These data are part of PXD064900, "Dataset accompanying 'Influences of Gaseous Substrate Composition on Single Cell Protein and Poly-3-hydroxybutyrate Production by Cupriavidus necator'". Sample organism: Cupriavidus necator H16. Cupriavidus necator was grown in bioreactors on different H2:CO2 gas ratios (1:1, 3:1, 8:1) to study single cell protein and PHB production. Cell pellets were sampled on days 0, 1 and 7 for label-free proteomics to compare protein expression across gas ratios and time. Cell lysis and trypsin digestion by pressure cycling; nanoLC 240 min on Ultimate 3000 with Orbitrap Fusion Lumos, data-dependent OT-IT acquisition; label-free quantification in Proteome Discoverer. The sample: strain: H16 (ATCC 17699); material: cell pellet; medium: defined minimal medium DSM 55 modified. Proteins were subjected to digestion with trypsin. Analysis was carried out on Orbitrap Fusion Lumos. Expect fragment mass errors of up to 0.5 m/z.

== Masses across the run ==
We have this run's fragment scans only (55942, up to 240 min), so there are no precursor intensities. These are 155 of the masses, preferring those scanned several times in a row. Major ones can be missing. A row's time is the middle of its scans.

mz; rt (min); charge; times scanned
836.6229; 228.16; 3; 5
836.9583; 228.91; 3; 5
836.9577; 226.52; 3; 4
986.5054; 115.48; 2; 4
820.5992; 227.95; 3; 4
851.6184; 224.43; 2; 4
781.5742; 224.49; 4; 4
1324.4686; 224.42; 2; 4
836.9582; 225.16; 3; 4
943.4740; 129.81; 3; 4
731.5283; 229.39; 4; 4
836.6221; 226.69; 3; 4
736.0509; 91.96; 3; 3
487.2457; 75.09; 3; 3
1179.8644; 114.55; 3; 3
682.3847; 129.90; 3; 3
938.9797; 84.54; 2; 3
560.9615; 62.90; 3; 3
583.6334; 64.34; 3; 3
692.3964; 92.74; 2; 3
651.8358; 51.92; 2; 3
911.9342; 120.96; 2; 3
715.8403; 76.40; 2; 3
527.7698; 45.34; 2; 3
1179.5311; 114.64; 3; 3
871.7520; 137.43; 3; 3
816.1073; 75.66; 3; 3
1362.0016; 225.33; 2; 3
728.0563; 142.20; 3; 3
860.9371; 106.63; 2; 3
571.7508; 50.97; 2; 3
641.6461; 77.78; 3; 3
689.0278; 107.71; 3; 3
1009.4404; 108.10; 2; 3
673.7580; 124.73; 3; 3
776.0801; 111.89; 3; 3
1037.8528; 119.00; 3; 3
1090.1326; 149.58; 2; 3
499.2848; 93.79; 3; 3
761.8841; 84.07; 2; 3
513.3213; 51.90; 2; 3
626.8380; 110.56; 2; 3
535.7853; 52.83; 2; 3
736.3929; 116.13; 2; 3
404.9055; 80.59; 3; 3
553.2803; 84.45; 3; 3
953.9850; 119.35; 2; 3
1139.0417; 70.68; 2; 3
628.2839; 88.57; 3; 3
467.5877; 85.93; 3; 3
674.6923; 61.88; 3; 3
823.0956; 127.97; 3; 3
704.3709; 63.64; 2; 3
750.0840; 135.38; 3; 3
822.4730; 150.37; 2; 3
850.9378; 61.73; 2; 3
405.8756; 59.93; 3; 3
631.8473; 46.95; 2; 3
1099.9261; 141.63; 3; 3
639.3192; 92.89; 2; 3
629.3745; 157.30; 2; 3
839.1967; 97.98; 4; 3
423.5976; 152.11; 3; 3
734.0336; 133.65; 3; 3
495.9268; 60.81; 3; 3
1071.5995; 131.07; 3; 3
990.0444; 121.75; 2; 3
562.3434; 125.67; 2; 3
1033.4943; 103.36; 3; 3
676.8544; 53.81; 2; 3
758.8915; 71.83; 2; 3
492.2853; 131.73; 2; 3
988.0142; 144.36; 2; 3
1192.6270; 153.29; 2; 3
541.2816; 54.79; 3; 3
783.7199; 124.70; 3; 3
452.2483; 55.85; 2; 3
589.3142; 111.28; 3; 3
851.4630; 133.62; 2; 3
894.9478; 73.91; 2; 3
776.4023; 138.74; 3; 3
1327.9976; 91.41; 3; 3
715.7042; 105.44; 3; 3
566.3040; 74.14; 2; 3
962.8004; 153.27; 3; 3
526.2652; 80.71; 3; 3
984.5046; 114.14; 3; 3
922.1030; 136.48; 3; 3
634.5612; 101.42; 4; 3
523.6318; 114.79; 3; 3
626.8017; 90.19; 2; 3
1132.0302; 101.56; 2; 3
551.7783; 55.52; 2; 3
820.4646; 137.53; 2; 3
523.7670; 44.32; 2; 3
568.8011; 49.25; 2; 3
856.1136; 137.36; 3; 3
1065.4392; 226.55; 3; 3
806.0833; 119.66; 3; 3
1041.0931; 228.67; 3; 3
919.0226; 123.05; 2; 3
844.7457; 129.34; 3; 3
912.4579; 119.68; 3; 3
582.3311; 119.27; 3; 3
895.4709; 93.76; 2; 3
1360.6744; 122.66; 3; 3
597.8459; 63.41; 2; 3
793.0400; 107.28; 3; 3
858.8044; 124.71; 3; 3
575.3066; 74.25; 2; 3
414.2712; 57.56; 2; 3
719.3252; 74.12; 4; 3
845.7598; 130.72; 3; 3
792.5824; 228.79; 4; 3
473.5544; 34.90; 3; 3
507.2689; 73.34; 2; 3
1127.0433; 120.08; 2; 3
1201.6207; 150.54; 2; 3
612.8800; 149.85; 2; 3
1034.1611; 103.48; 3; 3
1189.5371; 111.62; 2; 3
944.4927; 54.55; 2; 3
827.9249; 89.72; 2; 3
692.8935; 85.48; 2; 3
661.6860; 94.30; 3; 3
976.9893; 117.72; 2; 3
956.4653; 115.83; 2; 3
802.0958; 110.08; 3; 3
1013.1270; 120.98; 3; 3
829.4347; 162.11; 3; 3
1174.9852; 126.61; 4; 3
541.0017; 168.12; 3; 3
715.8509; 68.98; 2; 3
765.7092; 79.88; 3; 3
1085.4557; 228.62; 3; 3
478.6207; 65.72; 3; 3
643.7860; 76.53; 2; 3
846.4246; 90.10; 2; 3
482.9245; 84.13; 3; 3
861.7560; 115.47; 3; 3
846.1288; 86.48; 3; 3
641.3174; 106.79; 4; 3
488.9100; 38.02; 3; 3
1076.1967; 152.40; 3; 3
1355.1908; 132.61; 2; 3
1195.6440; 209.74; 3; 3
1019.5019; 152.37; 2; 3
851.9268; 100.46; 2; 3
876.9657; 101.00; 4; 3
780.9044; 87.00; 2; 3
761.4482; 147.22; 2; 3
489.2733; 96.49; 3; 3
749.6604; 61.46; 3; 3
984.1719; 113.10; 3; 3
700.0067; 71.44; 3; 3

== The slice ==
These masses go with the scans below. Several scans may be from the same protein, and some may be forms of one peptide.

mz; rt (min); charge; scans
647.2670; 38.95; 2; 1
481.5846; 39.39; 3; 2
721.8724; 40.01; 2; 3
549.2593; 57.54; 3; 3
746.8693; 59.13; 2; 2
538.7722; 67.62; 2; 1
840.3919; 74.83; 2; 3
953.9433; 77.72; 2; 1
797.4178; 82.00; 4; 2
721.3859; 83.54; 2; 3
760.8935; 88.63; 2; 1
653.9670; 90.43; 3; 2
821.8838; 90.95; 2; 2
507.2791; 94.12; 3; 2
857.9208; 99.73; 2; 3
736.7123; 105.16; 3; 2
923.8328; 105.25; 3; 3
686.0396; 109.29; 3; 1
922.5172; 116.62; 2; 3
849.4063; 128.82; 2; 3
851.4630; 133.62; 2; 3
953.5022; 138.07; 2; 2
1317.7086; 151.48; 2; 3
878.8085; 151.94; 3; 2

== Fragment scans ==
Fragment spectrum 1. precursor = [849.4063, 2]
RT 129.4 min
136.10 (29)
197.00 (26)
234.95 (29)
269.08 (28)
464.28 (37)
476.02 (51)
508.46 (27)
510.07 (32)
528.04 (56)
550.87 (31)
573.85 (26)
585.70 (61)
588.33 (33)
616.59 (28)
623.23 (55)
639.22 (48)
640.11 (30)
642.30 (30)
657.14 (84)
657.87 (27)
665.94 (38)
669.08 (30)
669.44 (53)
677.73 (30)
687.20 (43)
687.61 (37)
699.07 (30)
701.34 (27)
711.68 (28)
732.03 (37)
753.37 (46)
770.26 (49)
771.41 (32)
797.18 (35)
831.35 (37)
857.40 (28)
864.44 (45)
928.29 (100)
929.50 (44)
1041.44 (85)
Peak assignments: 687.20: y5, 857.40: y7, 928.29: y8, 1041.44: y9, 585.70: y10++, 528.04: b5, 657.14: b6, 770.26: b7, 510.07: b5-H2O, 639.22: b6-H2O, 197.00: a2, 136.10: imm. Y
Candidate: (-17.03)-QLSDTELAAVM(+15.99)TYTR
Probability correct: 0.90
Source protein: Cytochrome c oxidase subunit 2 (ctaC, Q0KES8)

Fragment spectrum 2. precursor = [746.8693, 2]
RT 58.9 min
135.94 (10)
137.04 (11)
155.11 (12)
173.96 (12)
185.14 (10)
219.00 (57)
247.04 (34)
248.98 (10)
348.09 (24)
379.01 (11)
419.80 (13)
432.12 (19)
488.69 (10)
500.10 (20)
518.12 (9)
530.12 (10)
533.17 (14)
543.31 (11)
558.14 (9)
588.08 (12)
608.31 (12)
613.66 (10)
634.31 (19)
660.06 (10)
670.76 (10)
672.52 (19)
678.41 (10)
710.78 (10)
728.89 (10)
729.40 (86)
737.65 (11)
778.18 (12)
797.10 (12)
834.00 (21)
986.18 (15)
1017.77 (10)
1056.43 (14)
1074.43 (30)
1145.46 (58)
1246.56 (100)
Peak assignments: 432.12: y4, 533.17: y5, 729.40: y7, 1074.43: y10, 1145.46: y11, 1246.56: y12, 247.04: b2, 348.09: b3, 1056.43: y10-H2O, 219.00: a2, 737.65: prec-H2O++
Candidate: M(+15.99)VTADTEPVTVASR
Probability correct: 0.90
Source protein: N-acetyltransferase family protein (H16_A1572, Q0KBB7)

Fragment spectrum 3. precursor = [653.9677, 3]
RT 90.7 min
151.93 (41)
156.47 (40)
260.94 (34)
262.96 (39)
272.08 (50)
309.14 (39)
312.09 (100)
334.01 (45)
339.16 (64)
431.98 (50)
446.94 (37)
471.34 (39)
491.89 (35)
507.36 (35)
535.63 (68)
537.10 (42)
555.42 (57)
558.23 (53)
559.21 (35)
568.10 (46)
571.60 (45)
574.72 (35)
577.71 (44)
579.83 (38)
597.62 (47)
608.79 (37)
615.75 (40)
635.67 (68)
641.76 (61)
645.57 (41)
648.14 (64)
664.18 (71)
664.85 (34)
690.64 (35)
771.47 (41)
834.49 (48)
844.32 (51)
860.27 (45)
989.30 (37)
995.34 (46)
Peak assignments: 312.09: y2, 860.27: y7, 989.30: y8, 615.75: y10++, 664.18: y11++, 334.01: b3, 648.14: prec-H2O+++
Candidate: ADM(+15.99)DALPLQEANTFDHR
Probability correct: 0.99
Source protein: Amidohydrolase (hipO, Q0K6J8)

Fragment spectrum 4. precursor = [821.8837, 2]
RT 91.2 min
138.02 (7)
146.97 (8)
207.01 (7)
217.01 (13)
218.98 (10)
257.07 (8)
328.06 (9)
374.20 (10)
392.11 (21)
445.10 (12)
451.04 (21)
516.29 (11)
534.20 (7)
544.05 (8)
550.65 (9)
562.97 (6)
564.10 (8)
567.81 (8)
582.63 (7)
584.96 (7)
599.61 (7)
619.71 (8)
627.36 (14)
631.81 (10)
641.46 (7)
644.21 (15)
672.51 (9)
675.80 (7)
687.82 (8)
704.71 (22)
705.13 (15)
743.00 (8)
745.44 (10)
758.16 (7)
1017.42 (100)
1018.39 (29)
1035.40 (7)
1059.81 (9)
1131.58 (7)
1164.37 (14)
Peak assignments: 146.97: y1, 374.20: y3, 445.10: y4, 516.29: y5, 1017.42: y9, 1164.37: y10, 582.63: y10++, 704.71: y12++, 257.07: y2-H2O, 217.01: b2-H2O, 705.13: b6-H2O, 207.01: a2, 451.04: a4, 1018.39: y9 isotope
Candidate: M(+15.99)SPFM(+15.99)PEQFAAVQK
Probability correct: 0.99
Source protein: Phasin (PHA-granule associated protein) (phaP3, Q0K9Q2)

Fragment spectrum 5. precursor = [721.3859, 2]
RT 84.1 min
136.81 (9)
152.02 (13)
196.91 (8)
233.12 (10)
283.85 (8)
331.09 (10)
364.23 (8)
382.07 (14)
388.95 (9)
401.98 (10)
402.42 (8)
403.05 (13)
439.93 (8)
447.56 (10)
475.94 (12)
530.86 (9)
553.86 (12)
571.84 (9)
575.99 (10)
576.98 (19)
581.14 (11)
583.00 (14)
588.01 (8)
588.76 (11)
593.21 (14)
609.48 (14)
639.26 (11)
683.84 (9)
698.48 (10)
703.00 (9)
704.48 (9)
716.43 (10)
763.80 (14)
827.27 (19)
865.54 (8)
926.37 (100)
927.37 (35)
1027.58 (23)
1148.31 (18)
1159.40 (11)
Peak assignments: 331.09: y3, 401.98: y4, 716.43: y8, 926.37: y10, 1027.58: y11, 927.37: y10 isotope
Candidate: IDSVTPLGAADAGVR
Probability correct: 0.90
Source protein: Riboflavin synthase (ribC, Q0K7U5)

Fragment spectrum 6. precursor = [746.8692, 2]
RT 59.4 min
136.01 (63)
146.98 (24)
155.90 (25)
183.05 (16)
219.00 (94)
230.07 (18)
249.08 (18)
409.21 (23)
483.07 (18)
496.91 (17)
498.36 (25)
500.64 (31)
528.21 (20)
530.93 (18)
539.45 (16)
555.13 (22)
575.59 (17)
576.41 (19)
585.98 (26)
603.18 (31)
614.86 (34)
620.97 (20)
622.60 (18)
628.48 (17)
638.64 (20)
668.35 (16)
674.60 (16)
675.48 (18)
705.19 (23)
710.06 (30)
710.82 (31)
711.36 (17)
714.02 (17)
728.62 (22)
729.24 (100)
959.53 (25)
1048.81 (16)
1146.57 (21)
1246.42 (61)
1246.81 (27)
Peak assignments: 729.24: y7, 959.53: y9, 1246.42: y12, 711.36: y7-H2O, 614.86: y12-H2O++, 219.00: a2
Candidate: M(+15.99)VTADTEPVTVASR
Probability correct: 0.60
Lower-ranked matches: anything else, 0.40
Source protein: N-acetyltransferase family protein (H16_A1572, Q0KBB7), if the peptide is right

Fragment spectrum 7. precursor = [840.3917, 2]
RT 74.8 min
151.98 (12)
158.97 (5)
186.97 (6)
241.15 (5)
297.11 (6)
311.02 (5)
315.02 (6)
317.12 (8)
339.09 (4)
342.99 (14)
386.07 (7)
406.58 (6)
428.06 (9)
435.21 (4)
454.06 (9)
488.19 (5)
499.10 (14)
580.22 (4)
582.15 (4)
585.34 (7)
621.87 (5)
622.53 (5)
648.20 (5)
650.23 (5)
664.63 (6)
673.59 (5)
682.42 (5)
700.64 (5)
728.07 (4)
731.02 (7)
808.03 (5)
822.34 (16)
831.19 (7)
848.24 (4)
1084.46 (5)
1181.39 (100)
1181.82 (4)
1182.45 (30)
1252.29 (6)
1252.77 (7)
Peak assignments: 650.23: y6, 822.34: y8, 1084.46: y10, 1181.39: y11, 1252.29: y12, 428.06: b4, 499.10: b5, 186.97: y2-NH3, 315.02: y3-H2O, 831.19: prec-H2O++
Candidate: LGEQAPDFTADTTEGK
Probability correct: 0.90
Source protein: Peroxiredoxin (H16_B2239, Q0JZ03)

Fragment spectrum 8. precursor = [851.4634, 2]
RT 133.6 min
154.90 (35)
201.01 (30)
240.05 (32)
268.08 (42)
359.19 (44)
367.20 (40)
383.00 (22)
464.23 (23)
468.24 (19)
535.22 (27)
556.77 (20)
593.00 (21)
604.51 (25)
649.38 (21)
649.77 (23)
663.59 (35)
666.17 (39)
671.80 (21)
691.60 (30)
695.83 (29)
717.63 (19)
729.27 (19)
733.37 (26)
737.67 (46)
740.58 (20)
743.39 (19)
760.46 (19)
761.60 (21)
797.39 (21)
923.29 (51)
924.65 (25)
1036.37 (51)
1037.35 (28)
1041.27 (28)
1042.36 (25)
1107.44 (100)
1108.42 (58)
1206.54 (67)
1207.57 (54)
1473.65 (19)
Peak assignments: 359.19: y3, 760.46: y7, 923.29: y8, 1036.37: y9, 1107.44: y10, 1206.54: y11, 1473.65: y14, 737.67: y14++, 383.00: b4, 666.17: b7, 201.01: a2, 468.24: a5, 1037.35: y9 isotope, 1108.42: y10 isotope, 1207.57: y11 isotope
Candidate: DLPGIVAIYNSTVPSR
Probability correct: 0.99
Source protein: N-acetyltransferase family protein (H16_A1572, Q0KBB7)

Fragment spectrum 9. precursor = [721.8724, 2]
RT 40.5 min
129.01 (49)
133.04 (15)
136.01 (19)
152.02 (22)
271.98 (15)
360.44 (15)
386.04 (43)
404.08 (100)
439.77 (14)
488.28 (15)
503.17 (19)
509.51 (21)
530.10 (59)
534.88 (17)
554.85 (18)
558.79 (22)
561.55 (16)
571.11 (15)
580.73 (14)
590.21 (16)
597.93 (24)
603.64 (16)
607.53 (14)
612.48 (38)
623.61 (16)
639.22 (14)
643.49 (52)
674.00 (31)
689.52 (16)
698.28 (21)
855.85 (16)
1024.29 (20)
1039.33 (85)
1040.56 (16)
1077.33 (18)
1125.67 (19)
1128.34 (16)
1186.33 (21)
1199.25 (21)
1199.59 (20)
Peak assignments: 386.04: y4, 571.11: y7, 1039.33: y13, 1186.33: y14, 404.08: b4, 1128.34: b14, 1199.25: b15, 129.01: b2 or y1-H2O
Candidate: AGKFPEGGGAAGGAAPK
Probability correct: 0.90
Source protein: Cytochrome c oxidase subunit 2 (ctaC, Q0KES8)

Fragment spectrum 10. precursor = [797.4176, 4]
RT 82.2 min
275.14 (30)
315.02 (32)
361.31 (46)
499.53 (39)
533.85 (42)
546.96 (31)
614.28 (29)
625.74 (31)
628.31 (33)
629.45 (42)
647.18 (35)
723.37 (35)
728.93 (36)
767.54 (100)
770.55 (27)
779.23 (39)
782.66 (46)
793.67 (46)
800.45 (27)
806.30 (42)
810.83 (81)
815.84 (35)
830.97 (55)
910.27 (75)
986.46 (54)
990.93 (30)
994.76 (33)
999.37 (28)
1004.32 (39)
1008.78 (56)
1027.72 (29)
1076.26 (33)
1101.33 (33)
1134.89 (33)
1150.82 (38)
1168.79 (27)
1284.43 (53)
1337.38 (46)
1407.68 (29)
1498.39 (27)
Peak assignments: none
Candidate: no reliable match

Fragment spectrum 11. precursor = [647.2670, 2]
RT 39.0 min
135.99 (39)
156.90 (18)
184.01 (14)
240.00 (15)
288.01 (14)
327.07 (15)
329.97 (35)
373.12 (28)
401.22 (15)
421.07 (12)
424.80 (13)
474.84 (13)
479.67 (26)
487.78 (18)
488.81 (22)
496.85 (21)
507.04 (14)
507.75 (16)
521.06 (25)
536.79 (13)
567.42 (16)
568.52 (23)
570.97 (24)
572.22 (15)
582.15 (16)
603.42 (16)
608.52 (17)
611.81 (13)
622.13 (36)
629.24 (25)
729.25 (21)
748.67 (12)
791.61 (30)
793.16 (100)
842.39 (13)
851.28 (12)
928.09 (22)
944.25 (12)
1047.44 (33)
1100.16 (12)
Peak assignments: none
Candidate: not identified

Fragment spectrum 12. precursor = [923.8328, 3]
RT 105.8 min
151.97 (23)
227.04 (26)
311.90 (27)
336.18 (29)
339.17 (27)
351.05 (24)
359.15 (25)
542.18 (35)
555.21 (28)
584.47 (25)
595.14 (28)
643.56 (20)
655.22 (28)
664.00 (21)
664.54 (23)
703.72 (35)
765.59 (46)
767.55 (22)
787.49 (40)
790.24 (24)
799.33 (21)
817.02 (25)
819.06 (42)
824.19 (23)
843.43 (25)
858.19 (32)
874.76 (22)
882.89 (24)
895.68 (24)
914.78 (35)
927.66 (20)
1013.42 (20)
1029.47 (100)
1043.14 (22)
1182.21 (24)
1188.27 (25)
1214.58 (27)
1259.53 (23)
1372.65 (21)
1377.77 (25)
Peak assignments: 1029.47: y10, 1214.58: y12, 664.54: y13++, 767.55: y23+++, 227.04: b2, 655.22: b7, 542.18: b11++
Candidate: LLNAGADKISVNSSAIANPQLVSDATAK with an M+1 precursor
Probability correct: 0.60
Lower-ranked matches: anything else, 0.40
Source protein: Imidazole glycerol phosphate synthase subunit HisF (hisF, Q0K693), if the peptide is right

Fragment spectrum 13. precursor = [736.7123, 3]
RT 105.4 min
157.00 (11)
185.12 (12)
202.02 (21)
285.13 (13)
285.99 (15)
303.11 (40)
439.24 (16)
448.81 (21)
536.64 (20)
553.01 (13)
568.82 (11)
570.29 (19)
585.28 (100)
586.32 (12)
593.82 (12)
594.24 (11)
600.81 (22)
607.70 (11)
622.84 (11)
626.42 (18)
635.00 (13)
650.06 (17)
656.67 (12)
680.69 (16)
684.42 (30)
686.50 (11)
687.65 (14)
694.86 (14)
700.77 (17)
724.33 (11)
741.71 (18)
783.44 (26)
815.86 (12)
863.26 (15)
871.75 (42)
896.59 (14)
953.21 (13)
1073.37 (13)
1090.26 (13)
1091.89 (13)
Peak assignments: 585.28: y5, 684.42: y6, 783.44: y7, 896.59: y8, 448.81: y8++, 570.29: y10++, 815.86: y14++, 871.75: y15++, 202.02: b2, 303.11: b3, 656.67: b11++, 185.12: b2-NH3, 285.13: b3-H2O, 586.32: y5 isotope
Candidate: SNTYLM(+15.99)EVDNELVVPVNKK
Probability correct: 0.99
Source protein: Cytochrome c oxidase subunit 2 (ctaC, Q0KES8)

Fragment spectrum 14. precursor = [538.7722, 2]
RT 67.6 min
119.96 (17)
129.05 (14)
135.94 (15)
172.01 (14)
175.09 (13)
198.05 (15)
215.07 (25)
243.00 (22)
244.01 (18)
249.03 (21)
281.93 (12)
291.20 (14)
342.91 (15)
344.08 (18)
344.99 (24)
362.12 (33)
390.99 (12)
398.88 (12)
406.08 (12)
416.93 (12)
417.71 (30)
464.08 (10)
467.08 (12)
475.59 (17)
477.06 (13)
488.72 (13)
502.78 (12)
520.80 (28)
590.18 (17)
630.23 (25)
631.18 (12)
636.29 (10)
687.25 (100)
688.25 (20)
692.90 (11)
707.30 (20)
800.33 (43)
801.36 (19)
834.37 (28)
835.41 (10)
Peak assignments: 291.20: y3, 406.08: y4, 590.18: y6, 687.25: y7, 344.08: y7++, 834.37: y8, 417.71: y8++, 172.01: b3, 243.00: b4, 129.05: y1-H2O, 215.07: a4, 362.12: a5, 119.96: imm. F, 688.25: y7 isotope, 835.41: y8 isotope
Candidate: GGGAFPALDGSK
Probability correct: 0.99
Source protein: Cytochrome c oxidase subunit 2 (ctaC, Q0KES8)

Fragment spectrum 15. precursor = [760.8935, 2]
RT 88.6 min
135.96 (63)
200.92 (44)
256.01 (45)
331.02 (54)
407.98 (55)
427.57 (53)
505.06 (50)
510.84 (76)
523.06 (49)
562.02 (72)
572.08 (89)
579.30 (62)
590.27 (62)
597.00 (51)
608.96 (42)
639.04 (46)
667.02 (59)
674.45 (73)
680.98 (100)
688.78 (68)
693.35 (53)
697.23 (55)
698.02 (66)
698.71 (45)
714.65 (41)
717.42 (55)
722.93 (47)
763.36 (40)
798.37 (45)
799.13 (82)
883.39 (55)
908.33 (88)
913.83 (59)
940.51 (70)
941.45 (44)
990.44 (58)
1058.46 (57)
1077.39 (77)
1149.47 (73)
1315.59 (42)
Peak assignments: none
Candidate: unassigned

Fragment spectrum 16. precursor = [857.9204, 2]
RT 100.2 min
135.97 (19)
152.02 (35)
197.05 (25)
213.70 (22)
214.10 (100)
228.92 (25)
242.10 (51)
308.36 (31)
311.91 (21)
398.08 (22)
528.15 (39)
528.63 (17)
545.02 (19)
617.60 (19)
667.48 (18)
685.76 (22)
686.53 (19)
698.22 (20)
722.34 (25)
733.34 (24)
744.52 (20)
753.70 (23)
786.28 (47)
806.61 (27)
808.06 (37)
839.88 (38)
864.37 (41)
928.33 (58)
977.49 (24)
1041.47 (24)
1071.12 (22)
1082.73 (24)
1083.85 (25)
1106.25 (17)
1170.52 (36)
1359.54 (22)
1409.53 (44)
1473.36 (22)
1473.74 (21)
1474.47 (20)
Peak assignments: 786.28: y6, 928.33: y8, 1041.47: y9, 1170.52: y10, 1473.74: y13, 242.10: b2, 528.15: b5-NH3, 214.10: a2, 135.97: imm. Y
Candidate: QLSDTELAAVM(+15.99)TYTR
Probability correct: 0.90
Source protein: Cytochrome c oxidase subunit 2 (ctaC, Q0KES8)

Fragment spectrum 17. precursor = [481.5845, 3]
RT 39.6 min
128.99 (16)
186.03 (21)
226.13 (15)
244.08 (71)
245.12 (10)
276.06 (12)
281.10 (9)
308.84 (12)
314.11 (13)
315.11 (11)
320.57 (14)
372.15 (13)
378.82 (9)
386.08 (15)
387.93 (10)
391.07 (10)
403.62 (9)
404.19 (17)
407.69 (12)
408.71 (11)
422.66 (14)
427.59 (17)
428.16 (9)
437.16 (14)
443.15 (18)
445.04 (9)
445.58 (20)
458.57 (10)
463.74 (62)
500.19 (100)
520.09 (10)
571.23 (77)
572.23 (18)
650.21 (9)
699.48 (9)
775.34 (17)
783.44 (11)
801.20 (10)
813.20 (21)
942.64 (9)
The same neutral mass as scan 9, in a different charge state. The peaks in common include that scan's b4, y4 and y7.
Peak assignments: 244.08: y2, 315.11: y3, 386.08: y4, 443.15: y5, 500.19: y6, 571.23: y7, 378.82: y10++, 813.20: y11, 407.69: y11++, 404.19: b4, 801.20: b9, 437.16: b10++, 226.13: y2-H2O, 427.59: b10-H2O++, 520.09: y13++ or b13-H2O++, 572.23: y7 isotope
Candidate: AGKFPEGGGAAGGAAPK
Probability correct: 0.99
Source protein: Cytochrome c oxidase subunit 2 (ctaC, Q0KES8)

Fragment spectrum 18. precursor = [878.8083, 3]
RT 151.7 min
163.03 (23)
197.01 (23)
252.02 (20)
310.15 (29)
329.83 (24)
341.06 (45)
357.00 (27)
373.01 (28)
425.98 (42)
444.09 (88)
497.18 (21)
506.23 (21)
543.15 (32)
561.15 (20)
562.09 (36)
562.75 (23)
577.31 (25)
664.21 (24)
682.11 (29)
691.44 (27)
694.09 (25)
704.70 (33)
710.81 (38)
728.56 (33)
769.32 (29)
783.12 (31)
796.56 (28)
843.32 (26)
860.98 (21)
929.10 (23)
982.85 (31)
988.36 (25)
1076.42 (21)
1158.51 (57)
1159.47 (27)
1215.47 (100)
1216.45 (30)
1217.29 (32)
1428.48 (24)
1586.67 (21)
Peak assignments: 561.15: y5, 988.36: y9, 1158.51: y11, 1215.47: y12, 1586.67: y17, 373.01: b4, 444.09: b5, 543.15: b6, 710.81: b16++, 843.32: y8-NH3, 1159.47: y11 isotope, 1216.45: y12 isotope
Candidate: AVSDAVPVPVIASGGVGGLQDLADGITR
Probability correct: 0.90
Source protein: Imidazole glycerol phosphate synthase subunit HisF (hisF, Q0K693)

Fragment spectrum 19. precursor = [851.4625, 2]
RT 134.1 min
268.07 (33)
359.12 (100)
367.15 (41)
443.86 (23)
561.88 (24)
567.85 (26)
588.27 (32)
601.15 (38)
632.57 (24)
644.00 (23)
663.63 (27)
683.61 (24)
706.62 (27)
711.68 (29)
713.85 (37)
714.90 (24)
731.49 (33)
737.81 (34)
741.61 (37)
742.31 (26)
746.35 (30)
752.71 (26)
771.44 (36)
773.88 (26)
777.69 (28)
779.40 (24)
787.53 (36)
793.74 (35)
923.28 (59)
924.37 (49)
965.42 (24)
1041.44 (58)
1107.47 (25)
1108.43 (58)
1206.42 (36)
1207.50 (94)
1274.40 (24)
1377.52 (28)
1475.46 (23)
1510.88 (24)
The same precursor as scan 8. The peaks in common include that scan's y3, y8, y10, y11 and y14++.
Peak assignments: 359.12: y3, 923.28: y8, 1107.47: y10, 1206.42: y11, 737.81: y14++, 793.74: y15++, 779.40: b8, 742.31: y7-H2O
Candidate: DLPGIVAIYNSTVPSR
Probability correct: 0.90
Source protein: N-acetyltransferase family protein (H16_A1572, Q0KBB7)

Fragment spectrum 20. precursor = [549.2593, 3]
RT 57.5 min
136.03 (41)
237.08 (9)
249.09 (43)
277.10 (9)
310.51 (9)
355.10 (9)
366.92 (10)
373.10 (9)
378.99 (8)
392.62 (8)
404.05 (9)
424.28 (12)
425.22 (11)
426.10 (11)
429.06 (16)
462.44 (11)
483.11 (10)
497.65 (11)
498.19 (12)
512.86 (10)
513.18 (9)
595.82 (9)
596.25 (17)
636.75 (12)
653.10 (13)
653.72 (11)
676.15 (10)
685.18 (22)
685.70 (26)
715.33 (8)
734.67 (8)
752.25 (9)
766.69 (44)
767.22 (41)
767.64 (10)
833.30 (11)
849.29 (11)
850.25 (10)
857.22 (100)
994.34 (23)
Peak assignments: 237.08: y5++, 857.22: y9, 429.06: y9++, 994.34: y10, 498.19: y10++, 685.70: y13++, 766.69: y14++, 277.10: b2, 249.09: a2, 136.03: imm. Y
Candidate: LYDM(+15.99)IHPEASGSGPR
Probability correct: 0.90
Source protein: Peroxiredoxin (H16_B2239, Q0JZ03)

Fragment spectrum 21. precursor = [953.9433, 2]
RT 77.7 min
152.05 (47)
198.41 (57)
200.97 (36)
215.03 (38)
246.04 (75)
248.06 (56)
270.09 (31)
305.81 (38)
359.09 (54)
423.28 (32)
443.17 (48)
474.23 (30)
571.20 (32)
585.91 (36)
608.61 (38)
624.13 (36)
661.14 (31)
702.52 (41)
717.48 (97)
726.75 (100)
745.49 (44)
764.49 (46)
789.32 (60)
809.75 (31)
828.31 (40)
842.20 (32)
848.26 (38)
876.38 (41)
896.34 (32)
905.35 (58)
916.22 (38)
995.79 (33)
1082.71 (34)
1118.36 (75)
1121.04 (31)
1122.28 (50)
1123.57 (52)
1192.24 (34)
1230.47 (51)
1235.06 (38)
Peak assignments: 246.04: y2, 359.09: y3, 474.23: y4, 789.32: y7, 876.38: y8, 661.14: b6, 1118.36: y10 or b10
Candidate: AAEELM(+15.99)QNQSSDLDLAR
Probability correct: 0.99
Source protein: ATP synthase epsilon chain (atpC, Q0K5M8)

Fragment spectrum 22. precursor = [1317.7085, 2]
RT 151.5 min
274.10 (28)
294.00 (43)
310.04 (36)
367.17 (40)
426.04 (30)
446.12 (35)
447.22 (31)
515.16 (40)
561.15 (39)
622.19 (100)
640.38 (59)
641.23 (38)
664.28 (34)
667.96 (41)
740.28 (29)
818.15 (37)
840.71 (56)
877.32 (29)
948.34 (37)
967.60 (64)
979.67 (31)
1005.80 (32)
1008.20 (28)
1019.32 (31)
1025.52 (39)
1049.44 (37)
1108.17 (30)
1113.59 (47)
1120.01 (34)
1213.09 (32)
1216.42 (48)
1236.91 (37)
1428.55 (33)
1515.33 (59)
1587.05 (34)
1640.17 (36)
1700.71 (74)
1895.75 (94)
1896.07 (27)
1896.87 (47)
Peak assignments: 446.12: y4, 561.15: y5, 1428.55: y15, 1895.75: y20, 948.34: y20++, 640.38: b7, 426.04: b5-H2O, 622.19: b7-H2O, 515.16: a6
Candidate: AVSDAVPVPVIASGGVGGLQDLADGITR
Probability correct: 0.90
Source protein: Imidazole glycerol phosphate synthase subunit HisF (hisF, Q0K693)

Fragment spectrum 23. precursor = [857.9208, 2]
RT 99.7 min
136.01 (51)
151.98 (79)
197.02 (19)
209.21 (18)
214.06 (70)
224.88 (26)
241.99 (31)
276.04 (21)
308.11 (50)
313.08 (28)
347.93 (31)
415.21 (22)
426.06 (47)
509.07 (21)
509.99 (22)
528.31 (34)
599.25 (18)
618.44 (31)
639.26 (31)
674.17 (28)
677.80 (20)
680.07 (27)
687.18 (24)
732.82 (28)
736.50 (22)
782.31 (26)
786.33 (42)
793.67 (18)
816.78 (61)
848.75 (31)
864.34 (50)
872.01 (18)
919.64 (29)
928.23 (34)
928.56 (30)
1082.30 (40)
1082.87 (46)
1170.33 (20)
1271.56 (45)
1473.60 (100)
The same precursor as scan 16. The peaks in common include scan 16's b2, y6, y8, y10 and y13.
Peak assignments: 276.04: y2, 687.18: y5, 786.33: y6, 928.23: y8, 1170.33: y10, 1271.56: y11, 1473.60: y13, 793.67: y14++, 241.99: b2, 674.17: b6, 224.88: b2-NH3, 426.06: b4-H2O, 214.06: a2, 848.75: prec-H2O++, 136.01: imm. Y
Candidate: QLSDTELAAVM(+15.99)TYTR
Probability correct: 0.99
Source protein: Cytochrome c oxidase subunit 2 (ctaC, Q0KES8)

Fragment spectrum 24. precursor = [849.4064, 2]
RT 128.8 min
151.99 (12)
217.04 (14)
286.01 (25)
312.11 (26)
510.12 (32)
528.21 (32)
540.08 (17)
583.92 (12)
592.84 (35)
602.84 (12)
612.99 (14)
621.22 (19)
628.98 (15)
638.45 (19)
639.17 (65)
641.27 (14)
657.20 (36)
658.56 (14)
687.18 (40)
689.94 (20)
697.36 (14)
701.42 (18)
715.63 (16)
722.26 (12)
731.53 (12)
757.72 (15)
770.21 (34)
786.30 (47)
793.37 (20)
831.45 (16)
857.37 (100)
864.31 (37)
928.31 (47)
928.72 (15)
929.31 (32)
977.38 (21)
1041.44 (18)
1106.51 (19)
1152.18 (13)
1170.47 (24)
Same precursor as scan 1. Recurring here: that scan's b5, b6, b7, y5, y7, y8 and y9.
Peak assignments: 540.08: y4, 687.18: y5, 786.30: y6, 857.37: y7, 928.31: y8, 1041.44: y9, 1170.47: y10, 312.11: b3, 528.21: b5, 657.20: b6, 770.21: b7, 510.12: b5-H2O, 639.17: b6-H2O
Candidate: (-17.03)-QLSDTELAAVM(+15.99)TYTR
Probability correct: 0.99
Source protein: Cytochrome c oxidase subunit 2 (ctaC, Q0KES8)

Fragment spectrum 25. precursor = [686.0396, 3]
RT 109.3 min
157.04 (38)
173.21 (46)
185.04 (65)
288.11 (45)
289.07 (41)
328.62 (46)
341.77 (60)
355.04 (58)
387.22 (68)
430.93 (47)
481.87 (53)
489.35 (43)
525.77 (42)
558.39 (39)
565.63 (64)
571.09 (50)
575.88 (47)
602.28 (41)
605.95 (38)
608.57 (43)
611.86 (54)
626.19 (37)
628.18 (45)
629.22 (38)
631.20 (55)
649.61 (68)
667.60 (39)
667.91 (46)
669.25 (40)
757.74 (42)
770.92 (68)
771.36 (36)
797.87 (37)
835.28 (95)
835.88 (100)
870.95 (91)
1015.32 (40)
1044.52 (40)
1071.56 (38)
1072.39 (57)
Peak assignments: 288.11: y2, 1071.56: y10, 770.92: y15++, 835.88: y16++, 870.95: y17++, 387.22: b4, 157.04: y1-H2O
Candidate: TTLAEGQGNIEAVLAGKDLR
Probability correct: 0.90
Source protein: Phasin (PHA-granule associated protein) (phaP3, Q0K9Q2)

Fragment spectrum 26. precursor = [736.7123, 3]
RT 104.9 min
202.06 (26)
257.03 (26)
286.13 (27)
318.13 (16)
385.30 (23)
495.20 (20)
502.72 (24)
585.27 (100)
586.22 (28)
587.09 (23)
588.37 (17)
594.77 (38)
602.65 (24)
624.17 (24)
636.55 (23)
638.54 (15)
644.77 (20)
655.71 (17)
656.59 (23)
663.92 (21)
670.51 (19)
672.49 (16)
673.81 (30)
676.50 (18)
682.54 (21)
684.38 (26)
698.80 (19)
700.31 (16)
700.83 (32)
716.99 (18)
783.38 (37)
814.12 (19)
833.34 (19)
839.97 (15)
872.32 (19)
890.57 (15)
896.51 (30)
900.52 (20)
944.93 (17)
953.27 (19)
Same precursor as scan 13. Shared peaks include scan 13's b2, y5, y6, y7 and y8.
Peak assignments: 585.27: y5, 684.38: y6, 783.38: y7, 896.51: y8, 495.20: y13+++, 202.06: b2, 586.22: y5 isotope
Candidate: SNTYLM(+15.99)EVDNELVVPVNKK
Probability correct: 0.90
Source protein: Cytochrome c oxidase subunit 2 (ctaC, Q0KES8)

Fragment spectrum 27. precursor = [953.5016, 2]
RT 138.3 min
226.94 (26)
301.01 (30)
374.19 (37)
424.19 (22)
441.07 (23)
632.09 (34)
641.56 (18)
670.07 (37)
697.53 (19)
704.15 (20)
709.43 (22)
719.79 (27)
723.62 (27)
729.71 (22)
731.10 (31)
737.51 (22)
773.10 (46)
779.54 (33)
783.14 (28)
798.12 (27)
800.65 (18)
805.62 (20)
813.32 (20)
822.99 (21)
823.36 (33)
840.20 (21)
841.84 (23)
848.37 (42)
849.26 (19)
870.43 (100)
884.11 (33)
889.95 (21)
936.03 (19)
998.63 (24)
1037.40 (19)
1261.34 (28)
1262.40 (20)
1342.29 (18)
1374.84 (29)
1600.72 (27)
Peak assignments: 773.10: y8, 870.43: y9, 1261.34: y12, 1374.84: y13, 1600.72: y15, 1262.40: y12 isotope
Candidate: ASFPEIYEVPLLGGQSAK
Probability correct: 0.90
Source protein: Cytochrome c (H16_A1120, Q0KCL0)

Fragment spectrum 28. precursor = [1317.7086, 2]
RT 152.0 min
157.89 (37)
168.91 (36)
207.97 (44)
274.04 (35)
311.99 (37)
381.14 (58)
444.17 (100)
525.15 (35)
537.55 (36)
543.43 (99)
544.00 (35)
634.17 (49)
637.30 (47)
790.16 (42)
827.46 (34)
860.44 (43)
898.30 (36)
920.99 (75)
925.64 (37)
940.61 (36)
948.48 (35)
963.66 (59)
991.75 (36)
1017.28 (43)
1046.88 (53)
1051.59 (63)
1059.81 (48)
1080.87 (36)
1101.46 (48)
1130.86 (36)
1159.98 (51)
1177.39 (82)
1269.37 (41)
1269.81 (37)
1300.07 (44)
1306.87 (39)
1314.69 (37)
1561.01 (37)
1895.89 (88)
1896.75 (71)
Peak assignments: 860.44: y8, 1101.46: y10, 1314.69: y13, 1895.89: y20, 948.48: y20++, 1046.88: y22++, 444.17: b5, 543.43: b6, 525.15: b6-H2O, 1896.75: y20 isotope
Candidate: AVSDAVPVPVIASGGVGGLQDLADGITR
Probability correct: 0.60
Lower-ranked matches: anything else, 0.40
Source protein: Imidazole glycerol phosphate synthase subunit HisF (hisF, Q0K693), if the peptide is right

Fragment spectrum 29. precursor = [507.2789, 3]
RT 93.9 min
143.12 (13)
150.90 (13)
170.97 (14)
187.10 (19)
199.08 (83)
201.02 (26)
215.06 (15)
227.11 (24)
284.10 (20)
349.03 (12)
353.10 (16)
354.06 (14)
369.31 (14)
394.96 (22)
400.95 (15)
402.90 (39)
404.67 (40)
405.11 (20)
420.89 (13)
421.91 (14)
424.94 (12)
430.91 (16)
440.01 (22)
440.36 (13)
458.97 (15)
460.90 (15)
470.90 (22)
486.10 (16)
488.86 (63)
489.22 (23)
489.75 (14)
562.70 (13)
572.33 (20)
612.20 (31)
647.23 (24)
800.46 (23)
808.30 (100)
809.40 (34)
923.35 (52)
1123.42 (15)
Peak assignments: 440.01: y3, 612.20: y5, 808.30: y7, 404.67: y7++, 923.35: y8, 1123.42: y10, 562.70: y10++, 647.23: y12++, 227.11: b2, 284.10: b3, 199.08: a2
Candidate: IIGLSIDPVGDHQR
Probability correct: 0.99
Source protein: Peroxiredoxin (H16_B2239, Q0JZ03)

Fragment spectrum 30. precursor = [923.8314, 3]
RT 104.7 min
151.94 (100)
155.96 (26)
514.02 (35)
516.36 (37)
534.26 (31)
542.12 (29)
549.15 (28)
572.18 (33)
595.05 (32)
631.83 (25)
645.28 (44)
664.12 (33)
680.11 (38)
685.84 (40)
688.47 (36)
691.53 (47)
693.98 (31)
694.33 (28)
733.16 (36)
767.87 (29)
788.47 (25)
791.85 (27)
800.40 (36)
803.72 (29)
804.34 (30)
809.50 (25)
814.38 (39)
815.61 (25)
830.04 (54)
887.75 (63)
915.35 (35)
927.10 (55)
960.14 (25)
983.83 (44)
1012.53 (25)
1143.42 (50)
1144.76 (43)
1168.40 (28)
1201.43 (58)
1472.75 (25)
Peak assignments: 691.53: y7, 804.34: y8, 1143.42: y11, 767.87: y23+++, 542.12: b11++, 685.84: b14++, 1012.53: y10-NH3
Candidate: LLNAGADKISVNSSAIANPQLVSDATAK with an M+1 precursor
Probability correct: 0.80
Lower-ranked matches: anything else, 0.20
Source protein: Imidazole glycerol phosphate synthase subunit HisF (hisF, Q0K693), if the peptide is right

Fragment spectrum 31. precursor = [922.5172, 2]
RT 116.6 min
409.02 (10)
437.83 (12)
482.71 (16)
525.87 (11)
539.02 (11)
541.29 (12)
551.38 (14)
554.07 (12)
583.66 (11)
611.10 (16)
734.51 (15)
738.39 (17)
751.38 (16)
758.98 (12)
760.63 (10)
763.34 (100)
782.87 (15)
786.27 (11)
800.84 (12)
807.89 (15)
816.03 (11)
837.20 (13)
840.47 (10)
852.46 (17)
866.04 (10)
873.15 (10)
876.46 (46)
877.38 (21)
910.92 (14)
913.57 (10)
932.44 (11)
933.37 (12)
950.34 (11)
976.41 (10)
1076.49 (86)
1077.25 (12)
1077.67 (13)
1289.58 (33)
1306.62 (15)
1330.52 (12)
Peak assignments: 763.34: y7, 876.46: y8, 1076.49: y10, 539.02: y10++, 1289.58: y12, 866.04: y16++, 409.02: b4-H2O, 751.38: b7-NH3, 852.46: b8-NH3, 950.34: b9-H2O, 913.57: prec-H2O++, 877.38: y8 isotope
Candidate: LLAEQNVTVLPGSYLAR
Probability correct: 0.90
Source protein: Aminotransferase, class I and II (H16_A2065, Q0KA06)

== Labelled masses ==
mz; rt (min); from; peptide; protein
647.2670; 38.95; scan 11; no label; -
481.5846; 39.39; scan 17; AGKFPEGGGAAGGAAPK; ctaC
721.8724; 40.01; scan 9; AGKFPEGGGAAGGAAPK; ctaC
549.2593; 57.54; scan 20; LYDM(+15.99)IHPEASGSGPR; Peroxiredoxin (Q0JZ03)
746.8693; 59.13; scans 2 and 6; M(+15.99)VTADTEPVTVASR; N-acetyltransferase family protein (Q0KBB7)
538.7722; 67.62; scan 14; GGGAFPALDGSK; ctaC
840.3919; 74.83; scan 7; LGEQAPDFTADTTEGK; Peroxiredoxin (Q0JZ03)
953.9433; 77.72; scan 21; AAEELM(+15.99)QNQSSDLDLAR; atpC
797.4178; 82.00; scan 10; no label; -
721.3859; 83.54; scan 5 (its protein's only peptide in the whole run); IDSVTPLGAADAGVR; ribC (rests on one peptide)
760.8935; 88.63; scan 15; no label; -
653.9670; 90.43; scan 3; ADM(+15.99)DALPLQEANTFDHR; hipO
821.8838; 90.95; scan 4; M(+15.99)SPFM(+15.99)PEQFAAVQK; phaP3
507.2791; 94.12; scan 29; IIGLSIDPVGDHQR; Peroxiredoxin (Q0JZ03)
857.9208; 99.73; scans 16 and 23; QLSDTELAAVM(+15.99)TYTR; ctaC
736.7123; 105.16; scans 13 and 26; SNTYLM(+15.99)EVDNELVVPVNKK; ctaC
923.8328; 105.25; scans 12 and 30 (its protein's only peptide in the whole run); LLNAGADKISVNSSAIANPQLVSDATAK with an M+1 precursor (uncertain); hisF, if the peptide is right (rests on one peptide)
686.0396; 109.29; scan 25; TTLAEGQGNIEAVLAGKDLR; phaP3
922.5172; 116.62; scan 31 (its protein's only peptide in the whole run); LLAEQNVTVLPGSYLAR; Aminotransferase, class I and II (Q0KA06) (rests on one peptide)
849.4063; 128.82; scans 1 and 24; (-17.03)-QLSDTELAAVM(+15.99)TYTR; ctaC
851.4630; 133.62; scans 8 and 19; DLPGIVAIYNSTVPSR; N-acetyltransferase family protein (Q0KBB7)
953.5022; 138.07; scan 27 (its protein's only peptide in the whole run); ASFPEIYEVPLLGGQSAK; Cytochrome c (Q0KCL0) (rests on one peptide)
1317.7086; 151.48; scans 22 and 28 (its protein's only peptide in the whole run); AVSDAVPVPVIASGGVGGLQDLADGITR; hisF (rests on one peptide)
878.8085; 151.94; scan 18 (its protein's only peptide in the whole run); AVSDAVPVPVIASGGVGGLQDLADGITR; hisF (rests on one peptide)

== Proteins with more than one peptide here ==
- Scans 1, 9, 13, 14, 16, 17, 23, 24 and 26: 4 peptides of Cytochrome c oxidase subunit 2 (ctaC, Q0KES8). These scans cover residues 174-192, 311-322, 347-361 and 382-398 of its 420 residues.
- Scans 2, 8 and 19: 2 peptides of N-acetyltransferase family protein (H16_A1572, Q0KBB7). These scans cover residues 12-41 of its 166 residues. Scan 6 may belong here too.
- Scans 4 and 25: 2 peptides of Phasin (PHA-granule associated protein) (phaP3, Q0K9Q2). These scans cover residues 1-14 and 44-63 of its 185 residues.
- Scans 7, 20 and 29: 3 peptides of Peroxiredoxin (H16_B2239, Q0JZ03). These scans cover residues 5-20, 66-79 and 107-121 of its 218 residues.